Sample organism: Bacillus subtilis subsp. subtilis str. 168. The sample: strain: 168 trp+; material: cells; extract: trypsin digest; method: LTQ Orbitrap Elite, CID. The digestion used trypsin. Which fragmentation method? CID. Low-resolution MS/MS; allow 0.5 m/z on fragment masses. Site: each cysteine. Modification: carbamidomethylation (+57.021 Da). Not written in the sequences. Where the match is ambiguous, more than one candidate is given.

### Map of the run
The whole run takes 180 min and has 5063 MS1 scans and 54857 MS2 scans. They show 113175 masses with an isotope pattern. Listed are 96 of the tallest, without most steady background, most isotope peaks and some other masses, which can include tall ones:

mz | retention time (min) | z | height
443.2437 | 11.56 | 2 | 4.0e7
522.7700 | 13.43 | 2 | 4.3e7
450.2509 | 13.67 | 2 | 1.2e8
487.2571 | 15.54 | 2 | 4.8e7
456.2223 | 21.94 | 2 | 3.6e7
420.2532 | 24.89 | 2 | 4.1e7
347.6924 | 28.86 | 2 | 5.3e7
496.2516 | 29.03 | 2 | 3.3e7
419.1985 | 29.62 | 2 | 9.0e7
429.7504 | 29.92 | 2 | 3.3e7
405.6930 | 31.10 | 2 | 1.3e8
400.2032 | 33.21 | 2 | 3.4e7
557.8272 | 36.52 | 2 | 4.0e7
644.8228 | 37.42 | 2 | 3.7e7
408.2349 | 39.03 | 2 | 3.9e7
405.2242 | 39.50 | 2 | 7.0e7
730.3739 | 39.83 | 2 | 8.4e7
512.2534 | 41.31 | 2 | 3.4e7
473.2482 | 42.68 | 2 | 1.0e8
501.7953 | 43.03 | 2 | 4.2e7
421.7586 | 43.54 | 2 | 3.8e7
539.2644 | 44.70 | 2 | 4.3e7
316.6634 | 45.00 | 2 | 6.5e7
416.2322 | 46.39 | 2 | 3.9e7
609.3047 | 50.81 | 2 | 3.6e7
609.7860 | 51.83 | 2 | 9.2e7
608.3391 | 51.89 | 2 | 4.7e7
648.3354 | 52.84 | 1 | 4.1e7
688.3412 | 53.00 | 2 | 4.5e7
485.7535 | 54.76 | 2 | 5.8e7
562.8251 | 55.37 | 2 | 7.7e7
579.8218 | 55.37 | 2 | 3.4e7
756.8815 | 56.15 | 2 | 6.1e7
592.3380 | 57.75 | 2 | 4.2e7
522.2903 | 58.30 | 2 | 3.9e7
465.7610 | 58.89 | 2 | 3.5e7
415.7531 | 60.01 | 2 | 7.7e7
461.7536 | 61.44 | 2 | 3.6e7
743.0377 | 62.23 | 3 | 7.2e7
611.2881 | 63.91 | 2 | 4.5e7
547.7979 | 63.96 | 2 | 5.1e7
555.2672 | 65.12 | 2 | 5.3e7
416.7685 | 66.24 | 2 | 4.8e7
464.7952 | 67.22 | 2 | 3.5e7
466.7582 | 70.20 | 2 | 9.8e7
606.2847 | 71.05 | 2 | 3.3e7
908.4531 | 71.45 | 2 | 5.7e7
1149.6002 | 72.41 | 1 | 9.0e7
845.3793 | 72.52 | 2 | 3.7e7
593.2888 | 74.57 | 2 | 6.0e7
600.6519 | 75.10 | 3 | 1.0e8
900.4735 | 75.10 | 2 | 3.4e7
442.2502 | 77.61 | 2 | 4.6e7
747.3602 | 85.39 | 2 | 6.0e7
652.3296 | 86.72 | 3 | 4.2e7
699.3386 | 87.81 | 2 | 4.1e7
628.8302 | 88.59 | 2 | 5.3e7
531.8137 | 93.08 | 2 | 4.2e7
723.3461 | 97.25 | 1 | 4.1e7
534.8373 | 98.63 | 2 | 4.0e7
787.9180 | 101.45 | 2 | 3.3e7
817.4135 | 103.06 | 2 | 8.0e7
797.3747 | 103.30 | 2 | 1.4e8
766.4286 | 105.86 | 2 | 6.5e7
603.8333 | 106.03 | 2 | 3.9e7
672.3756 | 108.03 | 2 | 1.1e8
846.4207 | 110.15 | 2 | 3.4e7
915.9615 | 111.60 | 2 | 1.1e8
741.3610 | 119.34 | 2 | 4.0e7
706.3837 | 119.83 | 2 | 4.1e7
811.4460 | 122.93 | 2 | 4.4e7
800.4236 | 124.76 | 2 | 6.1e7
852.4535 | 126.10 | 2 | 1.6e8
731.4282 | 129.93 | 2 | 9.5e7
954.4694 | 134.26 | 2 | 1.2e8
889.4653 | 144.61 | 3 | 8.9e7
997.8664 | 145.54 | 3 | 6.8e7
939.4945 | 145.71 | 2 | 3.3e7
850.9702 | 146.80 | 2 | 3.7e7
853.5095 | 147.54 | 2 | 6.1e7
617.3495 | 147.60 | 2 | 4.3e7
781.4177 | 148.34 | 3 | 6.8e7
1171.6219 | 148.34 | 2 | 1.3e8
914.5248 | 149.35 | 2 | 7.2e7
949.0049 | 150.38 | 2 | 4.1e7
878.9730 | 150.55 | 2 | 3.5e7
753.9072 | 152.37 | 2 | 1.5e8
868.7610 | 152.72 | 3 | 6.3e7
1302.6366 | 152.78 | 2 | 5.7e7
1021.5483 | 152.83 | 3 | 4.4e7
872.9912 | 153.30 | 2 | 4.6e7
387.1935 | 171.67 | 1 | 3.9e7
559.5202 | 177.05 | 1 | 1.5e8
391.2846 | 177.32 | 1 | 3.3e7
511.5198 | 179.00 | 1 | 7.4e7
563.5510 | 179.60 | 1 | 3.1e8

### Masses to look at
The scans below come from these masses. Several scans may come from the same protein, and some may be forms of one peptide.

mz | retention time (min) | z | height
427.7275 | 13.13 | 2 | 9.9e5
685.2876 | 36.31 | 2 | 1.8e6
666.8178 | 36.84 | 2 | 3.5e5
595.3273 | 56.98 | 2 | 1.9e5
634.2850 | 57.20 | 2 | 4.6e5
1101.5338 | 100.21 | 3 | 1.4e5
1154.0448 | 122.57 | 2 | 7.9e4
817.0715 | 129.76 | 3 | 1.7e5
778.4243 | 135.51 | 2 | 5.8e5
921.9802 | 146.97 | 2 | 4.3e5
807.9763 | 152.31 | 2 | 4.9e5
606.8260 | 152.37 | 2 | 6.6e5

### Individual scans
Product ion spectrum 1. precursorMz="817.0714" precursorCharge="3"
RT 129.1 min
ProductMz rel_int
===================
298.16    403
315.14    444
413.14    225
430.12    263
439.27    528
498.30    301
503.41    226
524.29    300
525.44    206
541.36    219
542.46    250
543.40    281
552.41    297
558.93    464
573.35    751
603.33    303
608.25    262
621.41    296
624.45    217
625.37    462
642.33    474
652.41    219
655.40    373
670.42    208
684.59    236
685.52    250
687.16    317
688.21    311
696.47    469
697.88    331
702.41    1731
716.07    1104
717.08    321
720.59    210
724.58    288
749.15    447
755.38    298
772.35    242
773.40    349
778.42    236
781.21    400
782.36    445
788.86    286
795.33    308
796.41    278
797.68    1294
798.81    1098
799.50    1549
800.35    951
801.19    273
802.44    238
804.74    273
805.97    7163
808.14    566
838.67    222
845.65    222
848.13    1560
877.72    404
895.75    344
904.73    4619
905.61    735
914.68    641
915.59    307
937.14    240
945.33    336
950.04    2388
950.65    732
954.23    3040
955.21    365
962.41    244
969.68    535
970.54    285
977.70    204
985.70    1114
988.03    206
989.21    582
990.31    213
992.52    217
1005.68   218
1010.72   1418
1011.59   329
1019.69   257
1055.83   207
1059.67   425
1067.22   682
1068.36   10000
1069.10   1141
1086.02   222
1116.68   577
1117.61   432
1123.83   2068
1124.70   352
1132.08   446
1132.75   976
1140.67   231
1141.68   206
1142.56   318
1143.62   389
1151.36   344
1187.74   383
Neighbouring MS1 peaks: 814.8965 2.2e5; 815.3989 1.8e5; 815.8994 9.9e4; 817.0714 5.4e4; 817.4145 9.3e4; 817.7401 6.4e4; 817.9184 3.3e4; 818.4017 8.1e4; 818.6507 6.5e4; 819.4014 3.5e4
Peptide call: WQDLVLTYGWAFGSEGNALHGK
Reliability: 0.99
Protein: General stress protein 14 (ywrO, P80871)
Fragment matches: {"315.14": "b(2)+", "430.12": "b(3)+", "543.40": "b(4)+", "642.33": "b(5)+", "696.47": "y(7)+", "716.07": "y(14)++", "755.38": "b(6)+", "797.68": "y(15)++", "848.13": "y(16)++", "904.73": "y(17)++", "954.23": "y(18)++", "1010.72": "y(19)++", "1068.36": "y(20)++", "1116.68": "y(11)+", "1117.61": "y(11)+ isotope", "1123.83": "b(20)++"}

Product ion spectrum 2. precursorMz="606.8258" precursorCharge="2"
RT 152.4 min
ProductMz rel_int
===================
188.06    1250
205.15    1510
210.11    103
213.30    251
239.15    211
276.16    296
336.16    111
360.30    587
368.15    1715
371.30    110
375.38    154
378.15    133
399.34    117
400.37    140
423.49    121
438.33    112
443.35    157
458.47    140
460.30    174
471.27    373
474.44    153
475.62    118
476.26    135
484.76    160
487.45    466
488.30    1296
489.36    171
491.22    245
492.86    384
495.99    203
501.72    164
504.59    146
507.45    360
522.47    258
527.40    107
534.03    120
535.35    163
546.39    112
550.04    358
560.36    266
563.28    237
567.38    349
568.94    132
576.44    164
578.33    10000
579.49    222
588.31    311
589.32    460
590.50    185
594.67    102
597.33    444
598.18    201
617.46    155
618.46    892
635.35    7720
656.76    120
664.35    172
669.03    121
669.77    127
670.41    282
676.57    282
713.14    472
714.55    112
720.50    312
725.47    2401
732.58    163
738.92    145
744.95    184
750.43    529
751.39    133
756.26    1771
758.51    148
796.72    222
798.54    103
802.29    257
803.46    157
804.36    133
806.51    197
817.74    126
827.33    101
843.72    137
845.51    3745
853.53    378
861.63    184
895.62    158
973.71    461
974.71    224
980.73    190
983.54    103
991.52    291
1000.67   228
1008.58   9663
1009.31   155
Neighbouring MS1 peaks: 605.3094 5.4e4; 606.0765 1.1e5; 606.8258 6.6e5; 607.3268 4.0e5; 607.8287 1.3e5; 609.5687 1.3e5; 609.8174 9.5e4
Peptide call: IVFQFPLYW
Reliability: 0.99
Protein: General stress protein 14 (ywrO, P80871) (or a close relative)
Fragment matches: {"188.06": "y(1)-NH3+", "205.15": "y(1)+", "213.30": "b(2)+", "360.30": "b(3)+", "368.15": "y(2)+", "471.27": "b(4)-NH3+", "488.30": "b(4)+", "489.36": "b(4)+ isotope", "560.36": "y(4)-H2O+", "578.33": "y(4)+", "579.49": "y(4)+ isotope", "618.46": "b(5)-NH3+", "635.35": "b(5)+", "725.47": "y(5)+", "845.51": "b(7)+", "853.53": "y(6)+", "991.52": "b(8)-NH3+", "1008.58": "b(8)+"}

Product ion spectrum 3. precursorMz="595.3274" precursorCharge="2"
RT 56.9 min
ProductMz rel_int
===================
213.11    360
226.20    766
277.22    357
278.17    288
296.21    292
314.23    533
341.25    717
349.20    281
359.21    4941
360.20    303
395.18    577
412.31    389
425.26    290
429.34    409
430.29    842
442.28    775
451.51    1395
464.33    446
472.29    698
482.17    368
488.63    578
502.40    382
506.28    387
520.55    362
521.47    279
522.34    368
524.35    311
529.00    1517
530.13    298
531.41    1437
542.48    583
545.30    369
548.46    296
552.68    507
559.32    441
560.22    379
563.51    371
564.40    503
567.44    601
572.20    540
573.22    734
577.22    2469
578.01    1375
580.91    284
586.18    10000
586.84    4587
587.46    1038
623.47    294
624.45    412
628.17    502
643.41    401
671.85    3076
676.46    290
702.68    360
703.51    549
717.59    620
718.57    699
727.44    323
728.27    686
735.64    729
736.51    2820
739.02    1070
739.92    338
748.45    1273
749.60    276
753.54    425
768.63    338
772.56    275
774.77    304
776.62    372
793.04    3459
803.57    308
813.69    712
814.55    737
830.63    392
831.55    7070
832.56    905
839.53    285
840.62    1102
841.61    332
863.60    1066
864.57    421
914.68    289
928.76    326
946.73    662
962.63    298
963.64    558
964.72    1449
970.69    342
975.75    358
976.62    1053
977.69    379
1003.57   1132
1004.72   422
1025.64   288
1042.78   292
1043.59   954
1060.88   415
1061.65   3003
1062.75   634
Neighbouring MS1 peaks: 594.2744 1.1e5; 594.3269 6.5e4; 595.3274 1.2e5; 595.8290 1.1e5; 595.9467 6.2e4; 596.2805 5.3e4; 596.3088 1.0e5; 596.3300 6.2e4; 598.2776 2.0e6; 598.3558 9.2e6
Peptide call: KPTDYLIPDK
Reliability: 0.99
Protein: Nicotinate-nucleotide adenylyltransferase (nadD, P54455)
Fragment matches: {"226.20": "b(2)+", "341.25": "y(3)-H2O+", "359.21": "y(3)+", "360.20": "y(3)+ isotope", "425.26": "b(4)-NH3+", "442.28": "b(4)+", "472.29": "y(4)+", "531.41": "y(9)++", "567.44": "y(5)-H2O+", "586.18": "prec-H2O++", "748.45": "y(6)+", "749.60": "y(6)+ isotope", "814.55": "b(7)-NH3+", "831.55": "b(7)+", "832.56": "b(7)+ isotope", "863.60": "y(7)+", "864.57": "y(7)+ isotope", "964.72": "y(8)+", "1025.64": "b(9)-H2O+", "1043.59": "b(9)+", "1061.65": "y(9)+", "1062.75": "y(9)+ isotope"}

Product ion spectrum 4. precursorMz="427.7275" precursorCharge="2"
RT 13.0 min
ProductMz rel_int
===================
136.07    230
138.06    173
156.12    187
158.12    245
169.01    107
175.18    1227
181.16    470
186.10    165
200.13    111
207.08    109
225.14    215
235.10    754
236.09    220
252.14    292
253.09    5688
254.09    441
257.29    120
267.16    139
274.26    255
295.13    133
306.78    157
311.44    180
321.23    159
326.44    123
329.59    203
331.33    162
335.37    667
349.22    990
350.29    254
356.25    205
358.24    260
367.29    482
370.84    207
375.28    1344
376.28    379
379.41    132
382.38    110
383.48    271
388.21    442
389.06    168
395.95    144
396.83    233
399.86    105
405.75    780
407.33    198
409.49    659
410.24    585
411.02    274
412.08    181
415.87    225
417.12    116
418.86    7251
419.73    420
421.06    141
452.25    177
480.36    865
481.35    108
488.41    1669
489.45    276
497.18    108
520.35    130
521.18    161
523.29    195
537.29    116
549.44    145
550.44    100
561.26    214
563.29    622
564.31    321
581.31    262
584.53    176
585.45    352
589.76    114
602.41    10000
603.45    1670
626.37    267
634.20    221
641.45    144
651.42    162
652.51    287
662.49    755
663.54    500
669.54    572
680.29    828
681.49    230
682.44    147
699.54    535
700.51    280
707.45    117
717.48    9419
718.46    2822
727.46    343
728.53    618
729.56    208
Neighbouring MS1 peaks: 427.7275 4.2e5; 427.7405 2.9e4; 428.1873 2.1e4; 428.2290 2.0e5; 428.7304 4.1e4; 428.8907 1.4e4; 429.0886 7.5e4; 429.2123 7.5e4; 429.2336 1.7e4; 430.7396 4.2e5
Peptide call: HDNITVR
Reliability: 0.99
Protein: General stress protein 14 (ywrO, P80871)
Fragment matches: {"158.12": "y(1)-NH3+", "175.18": "y(1)+", "225.14": "a(2)+", "235.10": "b(2)-H2O+", "253.09": "b(2)+", "274.26": "y(2)+", "349.22": "b(3)-H2O+", "358.24": "y(3)-NH3+", "367.29": "b(3)+", "375.28": "y(3)+", "376.28": "y(3)+ isotope", "418.86": "prec-H2O++", "480.36": "b(4)+", "481.35": "b(4)+ isotope", "488.41": "y(4)+", "489.45": "y(4)+ isotope", "563.29": "b(5)-H2O+", "581.31": "b(5)+", "602.41": "y(5)+", "603.45": "y(5)+ isotope", "680.29": "b(6)+", "717.48": "y(6)+", "718.46": "y(6)+ isotope"}

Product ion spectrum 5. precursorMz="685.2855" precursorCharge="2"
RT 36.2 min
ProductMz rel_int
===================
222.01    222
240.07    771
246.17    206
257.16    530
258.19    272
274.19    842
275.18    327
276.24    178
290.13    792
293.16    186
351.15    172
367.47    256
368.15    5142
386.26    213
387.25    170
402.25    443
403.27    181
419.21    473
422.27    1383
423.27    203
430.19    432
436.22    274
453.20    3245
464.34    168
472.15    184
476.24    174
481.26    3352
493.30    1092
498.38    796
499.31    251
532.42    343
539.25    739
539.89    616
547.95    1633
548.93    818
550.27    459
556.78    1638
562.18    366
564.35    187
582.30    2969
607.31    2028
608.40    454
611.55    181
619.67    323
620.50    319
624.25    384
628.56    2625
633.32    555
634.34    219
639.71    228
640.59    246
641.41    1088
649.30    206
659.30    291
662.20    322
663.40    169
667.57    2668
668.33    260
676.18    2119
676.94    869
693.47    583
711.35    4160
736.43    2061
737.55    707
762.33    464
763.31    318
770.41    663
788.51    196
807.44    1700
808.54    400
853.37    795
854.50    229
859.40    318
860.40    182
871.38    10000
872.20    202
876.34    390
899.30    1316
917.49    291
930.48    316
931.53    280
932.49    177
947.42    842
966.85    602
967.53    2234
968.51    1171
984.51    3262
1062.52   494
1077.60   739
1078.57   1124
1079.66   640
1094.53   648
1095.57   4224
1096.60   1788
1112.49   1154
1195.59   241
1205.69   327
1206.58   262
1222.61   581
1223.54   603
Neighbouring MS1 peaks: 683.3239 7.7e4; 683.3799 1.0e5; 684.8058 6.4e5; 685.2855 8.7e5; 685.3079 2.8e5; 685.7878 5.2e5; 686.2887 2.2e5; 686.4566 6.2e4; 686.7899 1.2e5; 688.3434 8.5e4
Peptide call: EQQLCEEYDR
Reliability: 0.99
Protein: General stress protein 14 (ywrO, P80871)
Fragment matches: {"240.07": "b(2)-H2O+", "258.19": "b(2)+", "290.13": "y(2)+", "368.15": "b(3)-H2O+", "386.26": "b(3)+", "453.20": "y(3)+", "481.26": "b(4)-H2O+", "499.31": "b(4)+", "547.95": "y(8)-H2O++", "556.78": "y(8)++", "582.30": "y(4)+", "641.41": "b(5)-H2O+", "659.30": "b(5)+", "676.18": "prec-H2O++", "711.35": "y(5)+", "770.41": "b(6)-H2O+", "853.37": "y(6)-H2O+", "854.50": "y(6)-H2O+ isotope", "871.38": "y(6)+", "872.20": "y(6)+ isotope", "917.49": "b(7)+", "984.51": "y(7)+", "1062.52": "b(8)-H2O+", "1094.53": "y(8)-H2O+", "1112.49": "y(8)+", "1195.59": "b(9)+", "1222.61": "y(9)-H2O+", "1223.54": "y(9)-NH3+"}

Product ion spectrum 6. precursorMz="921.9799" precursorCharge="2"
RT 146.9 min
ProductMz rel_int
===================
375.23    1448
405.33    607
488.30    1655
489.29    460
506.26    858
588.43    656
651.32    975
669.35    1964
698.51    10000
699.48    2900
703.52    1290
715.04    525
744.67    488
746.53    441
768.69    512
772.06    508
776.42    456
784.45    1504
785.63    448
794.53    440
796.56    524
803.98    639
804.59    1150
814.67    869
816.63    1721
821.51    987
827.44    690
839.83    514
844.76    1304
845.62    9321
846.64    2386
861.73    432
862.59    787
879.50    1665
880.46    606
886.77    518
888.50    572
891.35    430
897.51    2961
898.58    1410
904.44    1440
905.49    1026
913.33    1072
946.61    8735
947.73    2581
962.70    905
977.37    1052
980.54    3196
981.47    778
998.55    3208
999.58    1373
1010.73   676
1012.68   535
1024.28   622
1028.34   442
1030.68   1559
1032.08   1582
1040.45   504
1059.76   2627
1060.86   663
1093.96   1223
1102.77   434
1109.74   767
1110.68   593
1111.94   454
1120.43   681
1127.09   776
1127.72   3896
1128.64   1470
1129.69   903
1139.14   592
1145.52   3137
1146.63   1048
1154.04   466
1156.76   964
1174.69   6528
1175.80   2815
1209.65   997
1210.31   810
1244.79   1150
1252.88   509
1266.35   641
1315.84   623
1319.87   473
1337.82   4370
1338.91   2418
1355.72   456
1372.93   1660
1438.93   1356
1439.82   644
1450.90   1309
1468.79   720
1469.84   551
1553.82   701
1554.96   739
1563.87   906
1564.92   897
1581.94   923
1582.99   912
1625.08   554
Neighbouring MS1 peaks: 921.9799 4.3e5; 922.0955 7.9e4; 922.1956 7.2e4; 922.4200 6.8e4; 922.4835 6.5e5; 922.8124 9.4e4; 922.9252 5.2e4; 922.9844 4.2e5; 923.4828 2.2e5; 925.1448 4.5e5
Peptide call: AFADTYDLTFPILIDK
Reliability: 0.99
Protein: Thioredoxin-like protein YneN (yneN, O31820)
Fragment matches: {"375.23": "y(3)+", "405.33": "b(4)+", "488.30": "b(5)-H2O+ or y(4)+", "506.26": "b(5)+", "651.32": "b(6)-H2O+", "669.35": "b(6)+", "698.51": "y(6)+", "699.48": "y(6)+ isotope", "784.45": "b(7)+", "785.63": "b(7)+ isotope", "845.62": "y(7)+", "846.64": "y(7)+ isotope", "879.50": "b(8)-H2O+", "880.46": "b(8)-H2O+ isotope", "897.51": "b(8)+", "898.58": "b(8)+ isotope", "913.33": "prec-H2O++", "946.61": "y(8)+", "947.73": "y(8)+ isotope", "980.54": "b(9)-H2O+", "981.47": "b(9)-H2O+ isotope", "998.55": "b(9)+", "999.58": "b(9)+ isotope", "1059.76": "y(9)+", "1060.86": "y(9)+ isotope", "1145.52": "b(10)+", "1146.63": "b(10)+ isotope", "1156.76": "y(10)-H2O+", "1174.69": "y(10)+", "1175.80": "y(10)+ isotope", "1319.87": "y(11)-H2O+", "1337.82": "y(11)+", "1338.91": "y(11)+ isotope", "1355.72": "b(12)+", "1438.93": "y(12)+", "1439.82": "y(12)+ isotope", "1468.79": "b(13)+", "1469.84": "b(13)+ isotope", "1563.87": "b(14)-H2O+", "1564.92": "b(14)-H2O+ isotope", "1581.94": "b(14)+", "1582.99": "b(14)+ isotope"}

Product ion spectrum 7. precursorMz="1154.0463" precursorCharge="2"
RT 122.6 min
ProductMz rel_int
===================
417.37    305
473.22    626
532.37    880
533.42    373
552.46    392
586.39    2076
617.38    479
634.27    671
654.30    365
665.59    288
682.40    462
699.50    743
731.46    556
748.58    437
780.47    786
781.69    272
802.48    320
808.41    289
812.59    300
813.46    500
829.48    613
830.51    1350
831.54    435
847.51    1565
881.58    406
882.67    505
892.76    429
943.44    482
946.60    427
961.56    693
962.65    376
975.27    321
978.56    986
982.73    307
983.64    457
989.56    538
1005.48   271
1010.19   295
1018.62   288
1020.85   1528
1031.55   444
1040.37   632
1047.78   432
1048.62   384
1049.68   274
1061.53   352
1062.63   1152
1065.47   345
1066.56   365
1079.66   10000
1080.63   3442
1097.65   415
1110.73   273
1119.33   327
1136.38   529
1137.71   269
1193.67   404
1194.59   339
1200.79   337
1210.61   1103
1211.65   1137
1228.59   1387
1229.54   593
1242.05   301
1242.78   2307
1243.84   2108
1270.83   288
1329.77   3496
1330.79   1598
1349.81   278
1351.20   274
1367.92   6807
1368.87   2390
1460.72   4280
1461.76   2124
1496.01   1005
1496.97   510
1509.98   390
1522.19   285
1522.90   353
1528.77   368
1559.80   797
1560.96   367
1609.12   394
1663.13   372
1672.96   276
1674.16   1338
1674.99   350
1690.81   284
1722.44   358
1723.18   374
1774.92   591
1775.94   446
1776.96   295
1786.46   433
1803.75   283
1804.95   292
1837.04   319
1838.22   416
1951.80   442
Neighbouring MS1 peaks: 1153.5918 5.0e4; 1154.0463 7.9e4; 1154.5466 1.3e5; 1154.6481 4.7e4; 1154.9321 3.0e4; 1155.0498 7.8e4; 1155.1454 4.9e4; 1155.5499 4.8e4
Peptide call: GINADYNVMSYPTTYILDEK
Reliability: 0.99
Protein: Thioredoxin-like protein YneN (yneN, O31820)
Fragment matches: {"731.46": "b(7)-NH3+", "780.47": "y(6)+", "829.48": "b(8)-H2O+", "830.51": "b(8)-NH3+", "831.54": "b(8)-NH3+ isotope", "847.51": "b(8)+", "881.58": "y(7)+", "961.56": "b(9)-NH3+", "962.65": "b(9)-NH3+ isotope", "978.56": "b(9)+", "982.73": "y(8)+", "1062.63": "y(9)-NH3+", "1065.47": "b(10)+", "1079.66": "y(9)+", "1080.63": "y(9)+ isotope", "1210.61": "b(11)-H2O+", "1211.65": "b(11)-NH3+", "1228.59": "b(11)+", "1229.54": "b(11)+ isotope", "1242.78": "y(10)+", "1243.84": "y(10)+ isotope", "1329.77": "y(11)+", "1330.79": "y(11)+ isotope", "1460.72": "y(12)+", "1461.76": "y(12)+ isotope", "1559.80": "y(13)+", "1560.96": "y(13)+ isotope", "1690.81": "b(15)+", "1837.04": "y(15)+", "1838.22": "y(15)+ isotope"}

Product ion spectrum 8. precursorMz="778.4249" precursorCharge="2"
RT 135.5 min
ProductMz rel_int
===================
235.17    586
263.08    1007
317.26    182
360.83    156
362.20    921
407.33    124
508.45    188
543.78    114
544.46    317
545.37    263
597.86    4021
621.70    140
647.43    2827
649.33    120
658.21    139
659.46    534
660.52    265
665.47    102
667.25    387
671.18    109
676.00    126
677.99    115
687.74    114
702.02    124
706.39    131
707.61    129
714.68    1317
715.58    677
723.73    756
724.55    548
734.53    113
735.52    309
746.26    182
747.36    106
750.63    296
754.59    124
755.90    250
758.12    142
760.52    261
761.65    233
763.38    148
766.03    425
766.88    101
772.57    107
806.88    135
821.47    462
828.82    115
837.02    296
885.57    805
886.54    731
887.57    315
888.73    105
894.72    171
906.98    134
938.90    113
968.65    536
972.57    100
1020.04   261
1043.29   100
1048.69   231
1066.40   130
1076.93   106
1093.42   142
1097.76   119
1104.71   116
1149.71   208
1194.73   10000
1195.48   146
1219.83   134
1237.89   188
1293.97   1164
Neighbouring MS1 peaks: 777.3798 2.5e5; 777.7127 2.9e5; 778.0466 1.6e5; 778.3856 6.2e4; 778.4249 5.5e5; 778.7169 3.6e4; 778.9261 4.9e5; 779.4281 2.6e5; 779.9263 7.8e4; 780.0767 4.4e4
Peptide call: YVVPEFAEITFLK
Reliability: 0.99
Protein: Phenolic acid decarboxylase PadC (padC, O07006)
Fragment matches: {"235.17": "a(2)+", "263.08": "b(2)+", "362.20": "b(3)+", "597.86": "y(10)++", "647.43": "y(11)++", "735.52": "b(6)+", "750.63": "y(6)+", "821.47": "y(7)+", "968.65": "y(8)+", "1048.69": "b(9)+", "1149.71": "b(10)+", "1194.73": "y(10)+", "1293.97": "y(11)+"}

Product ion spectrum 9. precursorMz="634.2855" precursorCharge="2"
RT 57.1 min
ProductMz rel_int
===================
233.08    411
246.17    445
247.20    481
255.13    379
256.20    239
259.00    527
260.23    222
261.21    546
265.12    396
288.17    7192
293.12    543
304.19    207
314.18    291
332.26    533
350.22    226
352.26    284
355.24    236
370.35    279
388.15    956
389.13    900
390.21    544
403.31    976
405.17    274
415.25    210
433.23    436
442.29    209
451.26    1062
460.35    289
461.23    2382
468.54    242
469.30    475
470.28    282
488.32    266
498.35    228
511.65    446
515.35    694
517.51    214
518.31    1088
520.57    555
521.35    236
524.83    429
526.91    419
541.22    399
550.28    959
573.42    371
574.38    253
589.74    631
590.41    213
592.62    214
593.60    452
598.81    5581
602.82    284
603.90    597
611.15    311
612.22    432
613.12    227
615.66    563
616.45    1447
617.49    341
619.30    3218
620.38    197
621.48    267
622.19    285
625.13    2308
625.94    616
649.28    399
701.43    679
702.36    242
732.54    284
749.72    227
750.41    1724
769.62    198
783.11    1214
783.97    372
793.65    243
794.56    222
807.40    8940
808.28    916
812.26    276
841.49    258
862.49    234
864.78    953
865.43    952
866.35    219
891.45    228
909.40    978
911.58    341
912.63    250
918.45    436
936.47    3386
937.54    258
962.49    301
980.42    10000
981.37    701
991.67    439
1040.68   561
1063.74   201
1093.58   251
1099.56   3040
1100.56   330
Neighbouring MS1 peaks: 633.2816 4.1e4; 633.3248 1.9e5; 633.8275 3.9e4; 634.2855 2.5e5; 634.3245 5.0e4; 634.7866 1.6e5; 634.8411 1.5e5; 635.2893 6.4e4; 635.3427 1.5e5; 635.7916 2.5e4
Peptide call: APYEGMTDDIR
Reliability: 0.99
Protein: Phenolic acid decarboxylase PadC (padC, O07006)
Fragment matches: {"288.17": "y(2)+", "304.19": "a(3)+", "314.18": "b(3)-H2O+", "332.26": "b(3)+", "403.31": "y(3)+", "433.23": "a(4)+", "461.23": "b(4)+", "518.31": "y(4)+ or b(5)+", "550.28": "y(9)++", "598.81": "y(10)++", "619.30": "y(5)+", "620.38": "y(5)+ isotope", "625.13": "prec-H2O++", "649.28": "b(6)+", "750.41": "y(6)+ or b(7)+", "807.40": "y(7)+", "808.28": "y(7)+ isotope", "865.43": "b(8)+", "866.35": "b(8)+ isotope", "918.45": "y(8)-H2O+", "936.47": "y(8)+", "937.54": "y(8)+ isotope", "962.49": "b(9)-H2O+", "980.42": "b(9)+", "981.37": "b(9)+ isotope", "1093.58": "b(10)+", "1099.56": "y(9)+", "1100.56": "y(9)+ isotope"}

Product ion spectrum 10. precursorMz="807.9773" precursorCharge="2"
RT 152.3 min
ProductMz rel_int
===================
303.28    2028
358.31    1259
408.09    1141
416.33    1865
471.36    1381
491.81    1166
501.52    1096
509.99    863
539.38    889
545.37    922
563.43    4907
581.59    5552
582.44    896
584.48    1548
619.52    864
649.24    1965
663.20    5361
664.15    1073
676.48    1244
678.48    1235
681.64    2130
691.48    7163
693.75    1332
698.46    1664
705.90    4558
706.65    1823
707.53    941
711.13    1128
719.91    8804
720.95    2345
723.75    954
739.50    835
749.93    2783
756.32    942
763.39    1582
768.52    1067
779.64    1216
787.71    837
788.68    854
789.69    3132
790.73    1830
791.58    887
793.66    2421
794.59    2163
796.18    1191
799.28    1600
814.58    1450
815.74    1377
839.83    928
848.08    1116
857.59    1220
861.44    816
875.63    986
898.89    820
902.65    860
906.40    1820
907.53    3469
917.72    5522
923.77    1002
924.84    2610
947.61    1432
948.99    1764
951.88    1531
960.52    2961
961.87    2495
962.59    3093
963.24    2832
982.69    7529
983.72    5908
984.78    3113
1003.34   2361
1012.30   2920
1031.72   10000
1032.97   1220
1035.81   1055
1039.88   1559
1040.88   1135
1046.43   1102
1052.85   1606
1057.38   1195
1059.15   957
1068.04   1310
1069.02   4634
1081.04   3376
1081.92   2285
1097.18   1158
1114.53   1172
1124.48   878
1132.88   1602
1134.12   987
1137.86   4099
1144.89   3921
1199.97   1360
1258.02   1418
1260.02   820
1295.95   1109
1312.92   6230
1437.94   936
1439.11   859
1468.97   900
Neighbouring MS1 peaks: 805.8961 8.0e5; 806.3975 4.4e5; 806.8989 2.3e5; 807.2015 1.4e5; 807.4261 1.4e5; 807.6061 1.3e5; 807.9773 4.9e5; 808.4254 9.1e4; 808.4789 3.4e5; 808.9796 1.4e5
Peptide call: LDELLNLIQFIGVK
Reliability: 0.99
Protein: Nicotinate-nucleotide adenylyltransferase (nadD, P54455)
Fragment matches: {"303.28": "y(3)+", "358.31": "b(3)+", "416.33": "y(4)+", "471.36": "b(4)+", "545.37": "y(5)-H2O+", "563.43": "y(5)+", "584.48": "b(5)+", "691.48": "y(6)+", "698.46": "b(6)+", "793.66": "b(7)-H2O+", "799.28": "prec-H2O++", "917.72": "y(8)+", "924.84": "b(8)+", "1031.72": "y(9)+", "1052.85": "b(9)+", "1144.89": "y(10)+", "1199.97": "b(10)+", "1258.02": "y(11)+", "1295.95": "b(11)-NH3+", "1312.92": "b(11)+", "1468.97": "b(13)+"}

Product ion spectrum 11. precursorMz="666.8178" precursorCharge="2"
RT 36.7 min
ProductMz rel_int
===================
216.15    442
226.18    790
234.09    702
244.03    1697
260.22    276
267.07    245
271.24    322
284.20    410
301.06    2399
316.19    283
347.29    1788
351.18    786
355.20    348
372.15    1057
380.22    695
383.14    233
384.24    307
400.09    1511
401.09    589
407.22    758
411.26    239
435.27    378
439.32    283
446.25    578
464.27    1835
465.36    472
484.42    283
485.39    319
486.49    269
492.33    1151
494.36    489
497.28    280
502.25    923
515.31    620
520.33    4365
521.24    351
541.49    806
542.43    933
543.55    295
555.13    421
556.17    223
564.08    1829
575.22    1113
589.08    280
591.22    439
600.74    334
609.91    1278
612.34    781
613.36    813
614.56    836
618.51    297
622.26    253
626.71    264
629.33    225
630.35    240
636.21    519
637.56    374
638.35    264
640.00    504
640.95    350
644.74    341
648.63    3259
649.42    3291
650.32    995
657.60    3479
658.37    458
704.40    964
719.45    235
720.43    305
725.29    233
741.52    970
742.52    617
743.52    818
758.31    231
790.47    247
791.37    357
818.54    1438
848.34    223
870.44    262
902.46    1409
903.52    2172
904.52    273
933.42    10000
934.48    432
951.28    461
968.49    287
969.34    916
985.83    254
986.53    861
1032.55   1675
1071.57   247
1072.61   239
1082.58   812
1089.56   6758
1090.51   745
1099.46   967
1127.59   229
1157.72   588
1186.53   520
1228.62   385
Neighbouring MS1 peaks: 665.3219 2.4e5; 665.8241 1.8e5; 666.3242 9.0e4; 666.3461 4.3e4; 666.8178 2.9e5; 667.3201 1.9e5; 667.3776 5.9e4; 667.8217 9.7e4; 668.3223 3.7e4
Peptide call: NEGVDNEEVISK
Reliability: 0.99
Protein: Phenolic acid decarboxylase PadC (padC, O07006)
Fragment matches: {"234.09": "y(2)+", "244.03": "b(2)+", "301.06": "b(3)+", "347.29": "y(3)+", "372.15": "a(4)+", "383.14": "b(4)-NH3+", "400.09": "b(4)+", "446.25": "y(4)+", "515.31": "b(5)+", "575.22": "y(5)+", "609.91": "y(11)++", "629.33": "b(6)+", "657.60": "prec-H2O++", "704.40": "y(6)+", "758.31": "b(7)+", "818.54": "y(7)+", "933.42": "y(8)+", "934.48": "y(8)+ isotope", "969.34": "b(9)-NH3+", "1032.55": "y(9)+", "1089.56": "y(10)+", "1090.51": "y(10)+ isotope", "1099.46": "b(10)+", "1186.53": "b(11)+"}

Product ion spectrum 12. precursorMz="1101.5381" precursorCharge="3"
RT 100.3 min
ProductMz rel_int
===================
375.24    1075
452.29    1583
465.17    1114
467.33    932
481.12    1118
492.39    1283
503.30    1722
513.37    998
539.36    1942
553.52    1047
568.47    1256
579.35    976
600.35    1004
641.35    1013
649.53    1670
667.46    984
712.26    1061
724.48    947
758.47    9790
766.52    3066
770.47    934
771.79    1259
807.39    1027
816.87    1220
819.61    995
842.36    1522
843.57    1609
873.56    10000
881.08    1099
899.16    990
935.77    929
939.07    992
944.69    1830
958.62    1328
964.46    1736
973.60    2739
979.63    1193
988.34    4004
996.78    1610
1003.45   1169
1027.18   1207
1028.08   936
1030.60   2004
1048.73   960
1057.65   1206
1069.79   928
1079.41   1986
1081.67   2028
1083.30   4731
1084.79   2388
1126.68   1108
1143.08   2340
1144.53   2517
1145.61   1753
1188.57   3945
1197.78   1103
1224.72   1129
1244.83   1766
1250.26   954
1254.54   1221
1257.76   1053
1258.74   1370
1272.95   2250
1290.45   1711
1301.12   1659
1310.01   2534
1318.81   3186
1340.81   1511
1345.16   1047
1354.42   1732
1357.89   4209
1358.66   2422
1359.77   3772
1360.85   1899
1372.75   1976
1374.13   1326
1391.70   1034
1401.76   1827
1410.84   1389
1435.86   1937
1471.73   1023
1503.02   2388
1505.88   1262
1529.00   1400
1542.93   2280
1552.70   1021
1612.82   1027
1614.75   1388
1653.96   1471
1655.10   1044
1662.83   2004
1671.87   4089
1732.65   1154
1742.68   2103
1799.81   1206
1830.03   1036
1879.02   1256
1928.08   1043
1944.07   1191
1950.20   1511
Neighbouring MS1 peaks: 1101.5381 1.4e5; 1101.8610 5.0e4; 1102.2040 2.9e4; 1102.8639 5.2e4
Peptide call: GALIGALAGNNEYINAEGTNEQTQDPSAQEVK
Reliability: 0.90
Protein: Glycine betaine transport ATP-binding protein OpuAA (opuAA, P46920)
Fragment matches: {"375.24": "y(3)+", "503.30": "y(4)+", "568.47": "a(7)+", "649.53": "b(8)-H2O+", "667.46": "b(8)+", "724.48": "b(9)+", "758.47": "y(7)+", "873.56": "y(8)+", "881.08": "y(16)++", "973.60": "y(18)++", "1081.67": "b(12)+", "1244.83": "b(13)+", "1290.45": "y(23)++", "1318.81": "y(24)++", "1340.81": "b(14)-NH3+", "1354.42": "y(25)++", "1357.89": "b(14)+", "1359.77": "y(12)+", "1360.85": "y(12)+ isotope", "1410.84": "y(26)++", "1542.93": "b(16)+", "1653.96": "b(17)-H2O+", "1655.10": "b(17)-H2O+ isotope", "1671.87": "b(17)+", "1830.03": "b(19)+", "1944.07": "b(20)+"}

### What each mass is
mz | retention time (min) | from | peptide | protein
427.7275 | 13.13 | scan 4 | HDNITVR | ywrO
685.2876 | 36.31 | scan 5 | EQQLCEEYDR | ywrO
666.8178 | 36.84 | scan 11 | NEGVDNEEVISK | padC
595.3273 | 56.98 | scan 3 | KPTDYLIPDK | nadD
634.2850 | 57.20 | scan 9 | APYEGMTDDIR | padC
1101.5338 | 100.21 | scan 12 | GALIGALAGNNEYINAEGTNEQTQDPSAQEVK | opuAA
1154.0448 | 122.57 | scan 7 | GINADYNVMSYPTTYILDEK | yneN
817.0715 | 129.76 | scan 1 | WQDLVLTYGWAFGSEGNALHGK | ywrO
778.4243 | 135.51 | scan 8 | YVVPEFAEITFLK | padC
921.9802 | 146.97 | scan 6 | AFADTYDLTFPILIDK | yneN
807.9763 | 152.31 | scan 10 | LDELLNLIQFIGVK | nadD
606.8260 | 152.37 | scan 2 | IVFQFPLYW | ywrO (or a close relative)

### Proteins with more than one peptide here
- Scans 1, 2, 4 and 5: 4 peptides of General stress protein 14 (ywrO, P80871). These scans cover residues 28-34, 50-68 and 78-99 of its 175 residues. 1 of the peptides could also come from a close relative.
- Scans 3 and 10: 2 peptides of Nicotinate-nucleotide adenylyltransferase (nadD, P54455). These scans cover residues 119-132 and 167-176 of its 189 residues.
- Scans 6 and 7: 2 peptides of Thioredoxin-like protein YneN (yneN, O31820). These scans cover residues 111-126 and 128-147 of its 170 residues.
- Scans 8, 9 and 11: 3 peptides of Phenolic acid decarboxylase PadC (padC, O07006). These scans cover residues 122-157 of its 161 residues.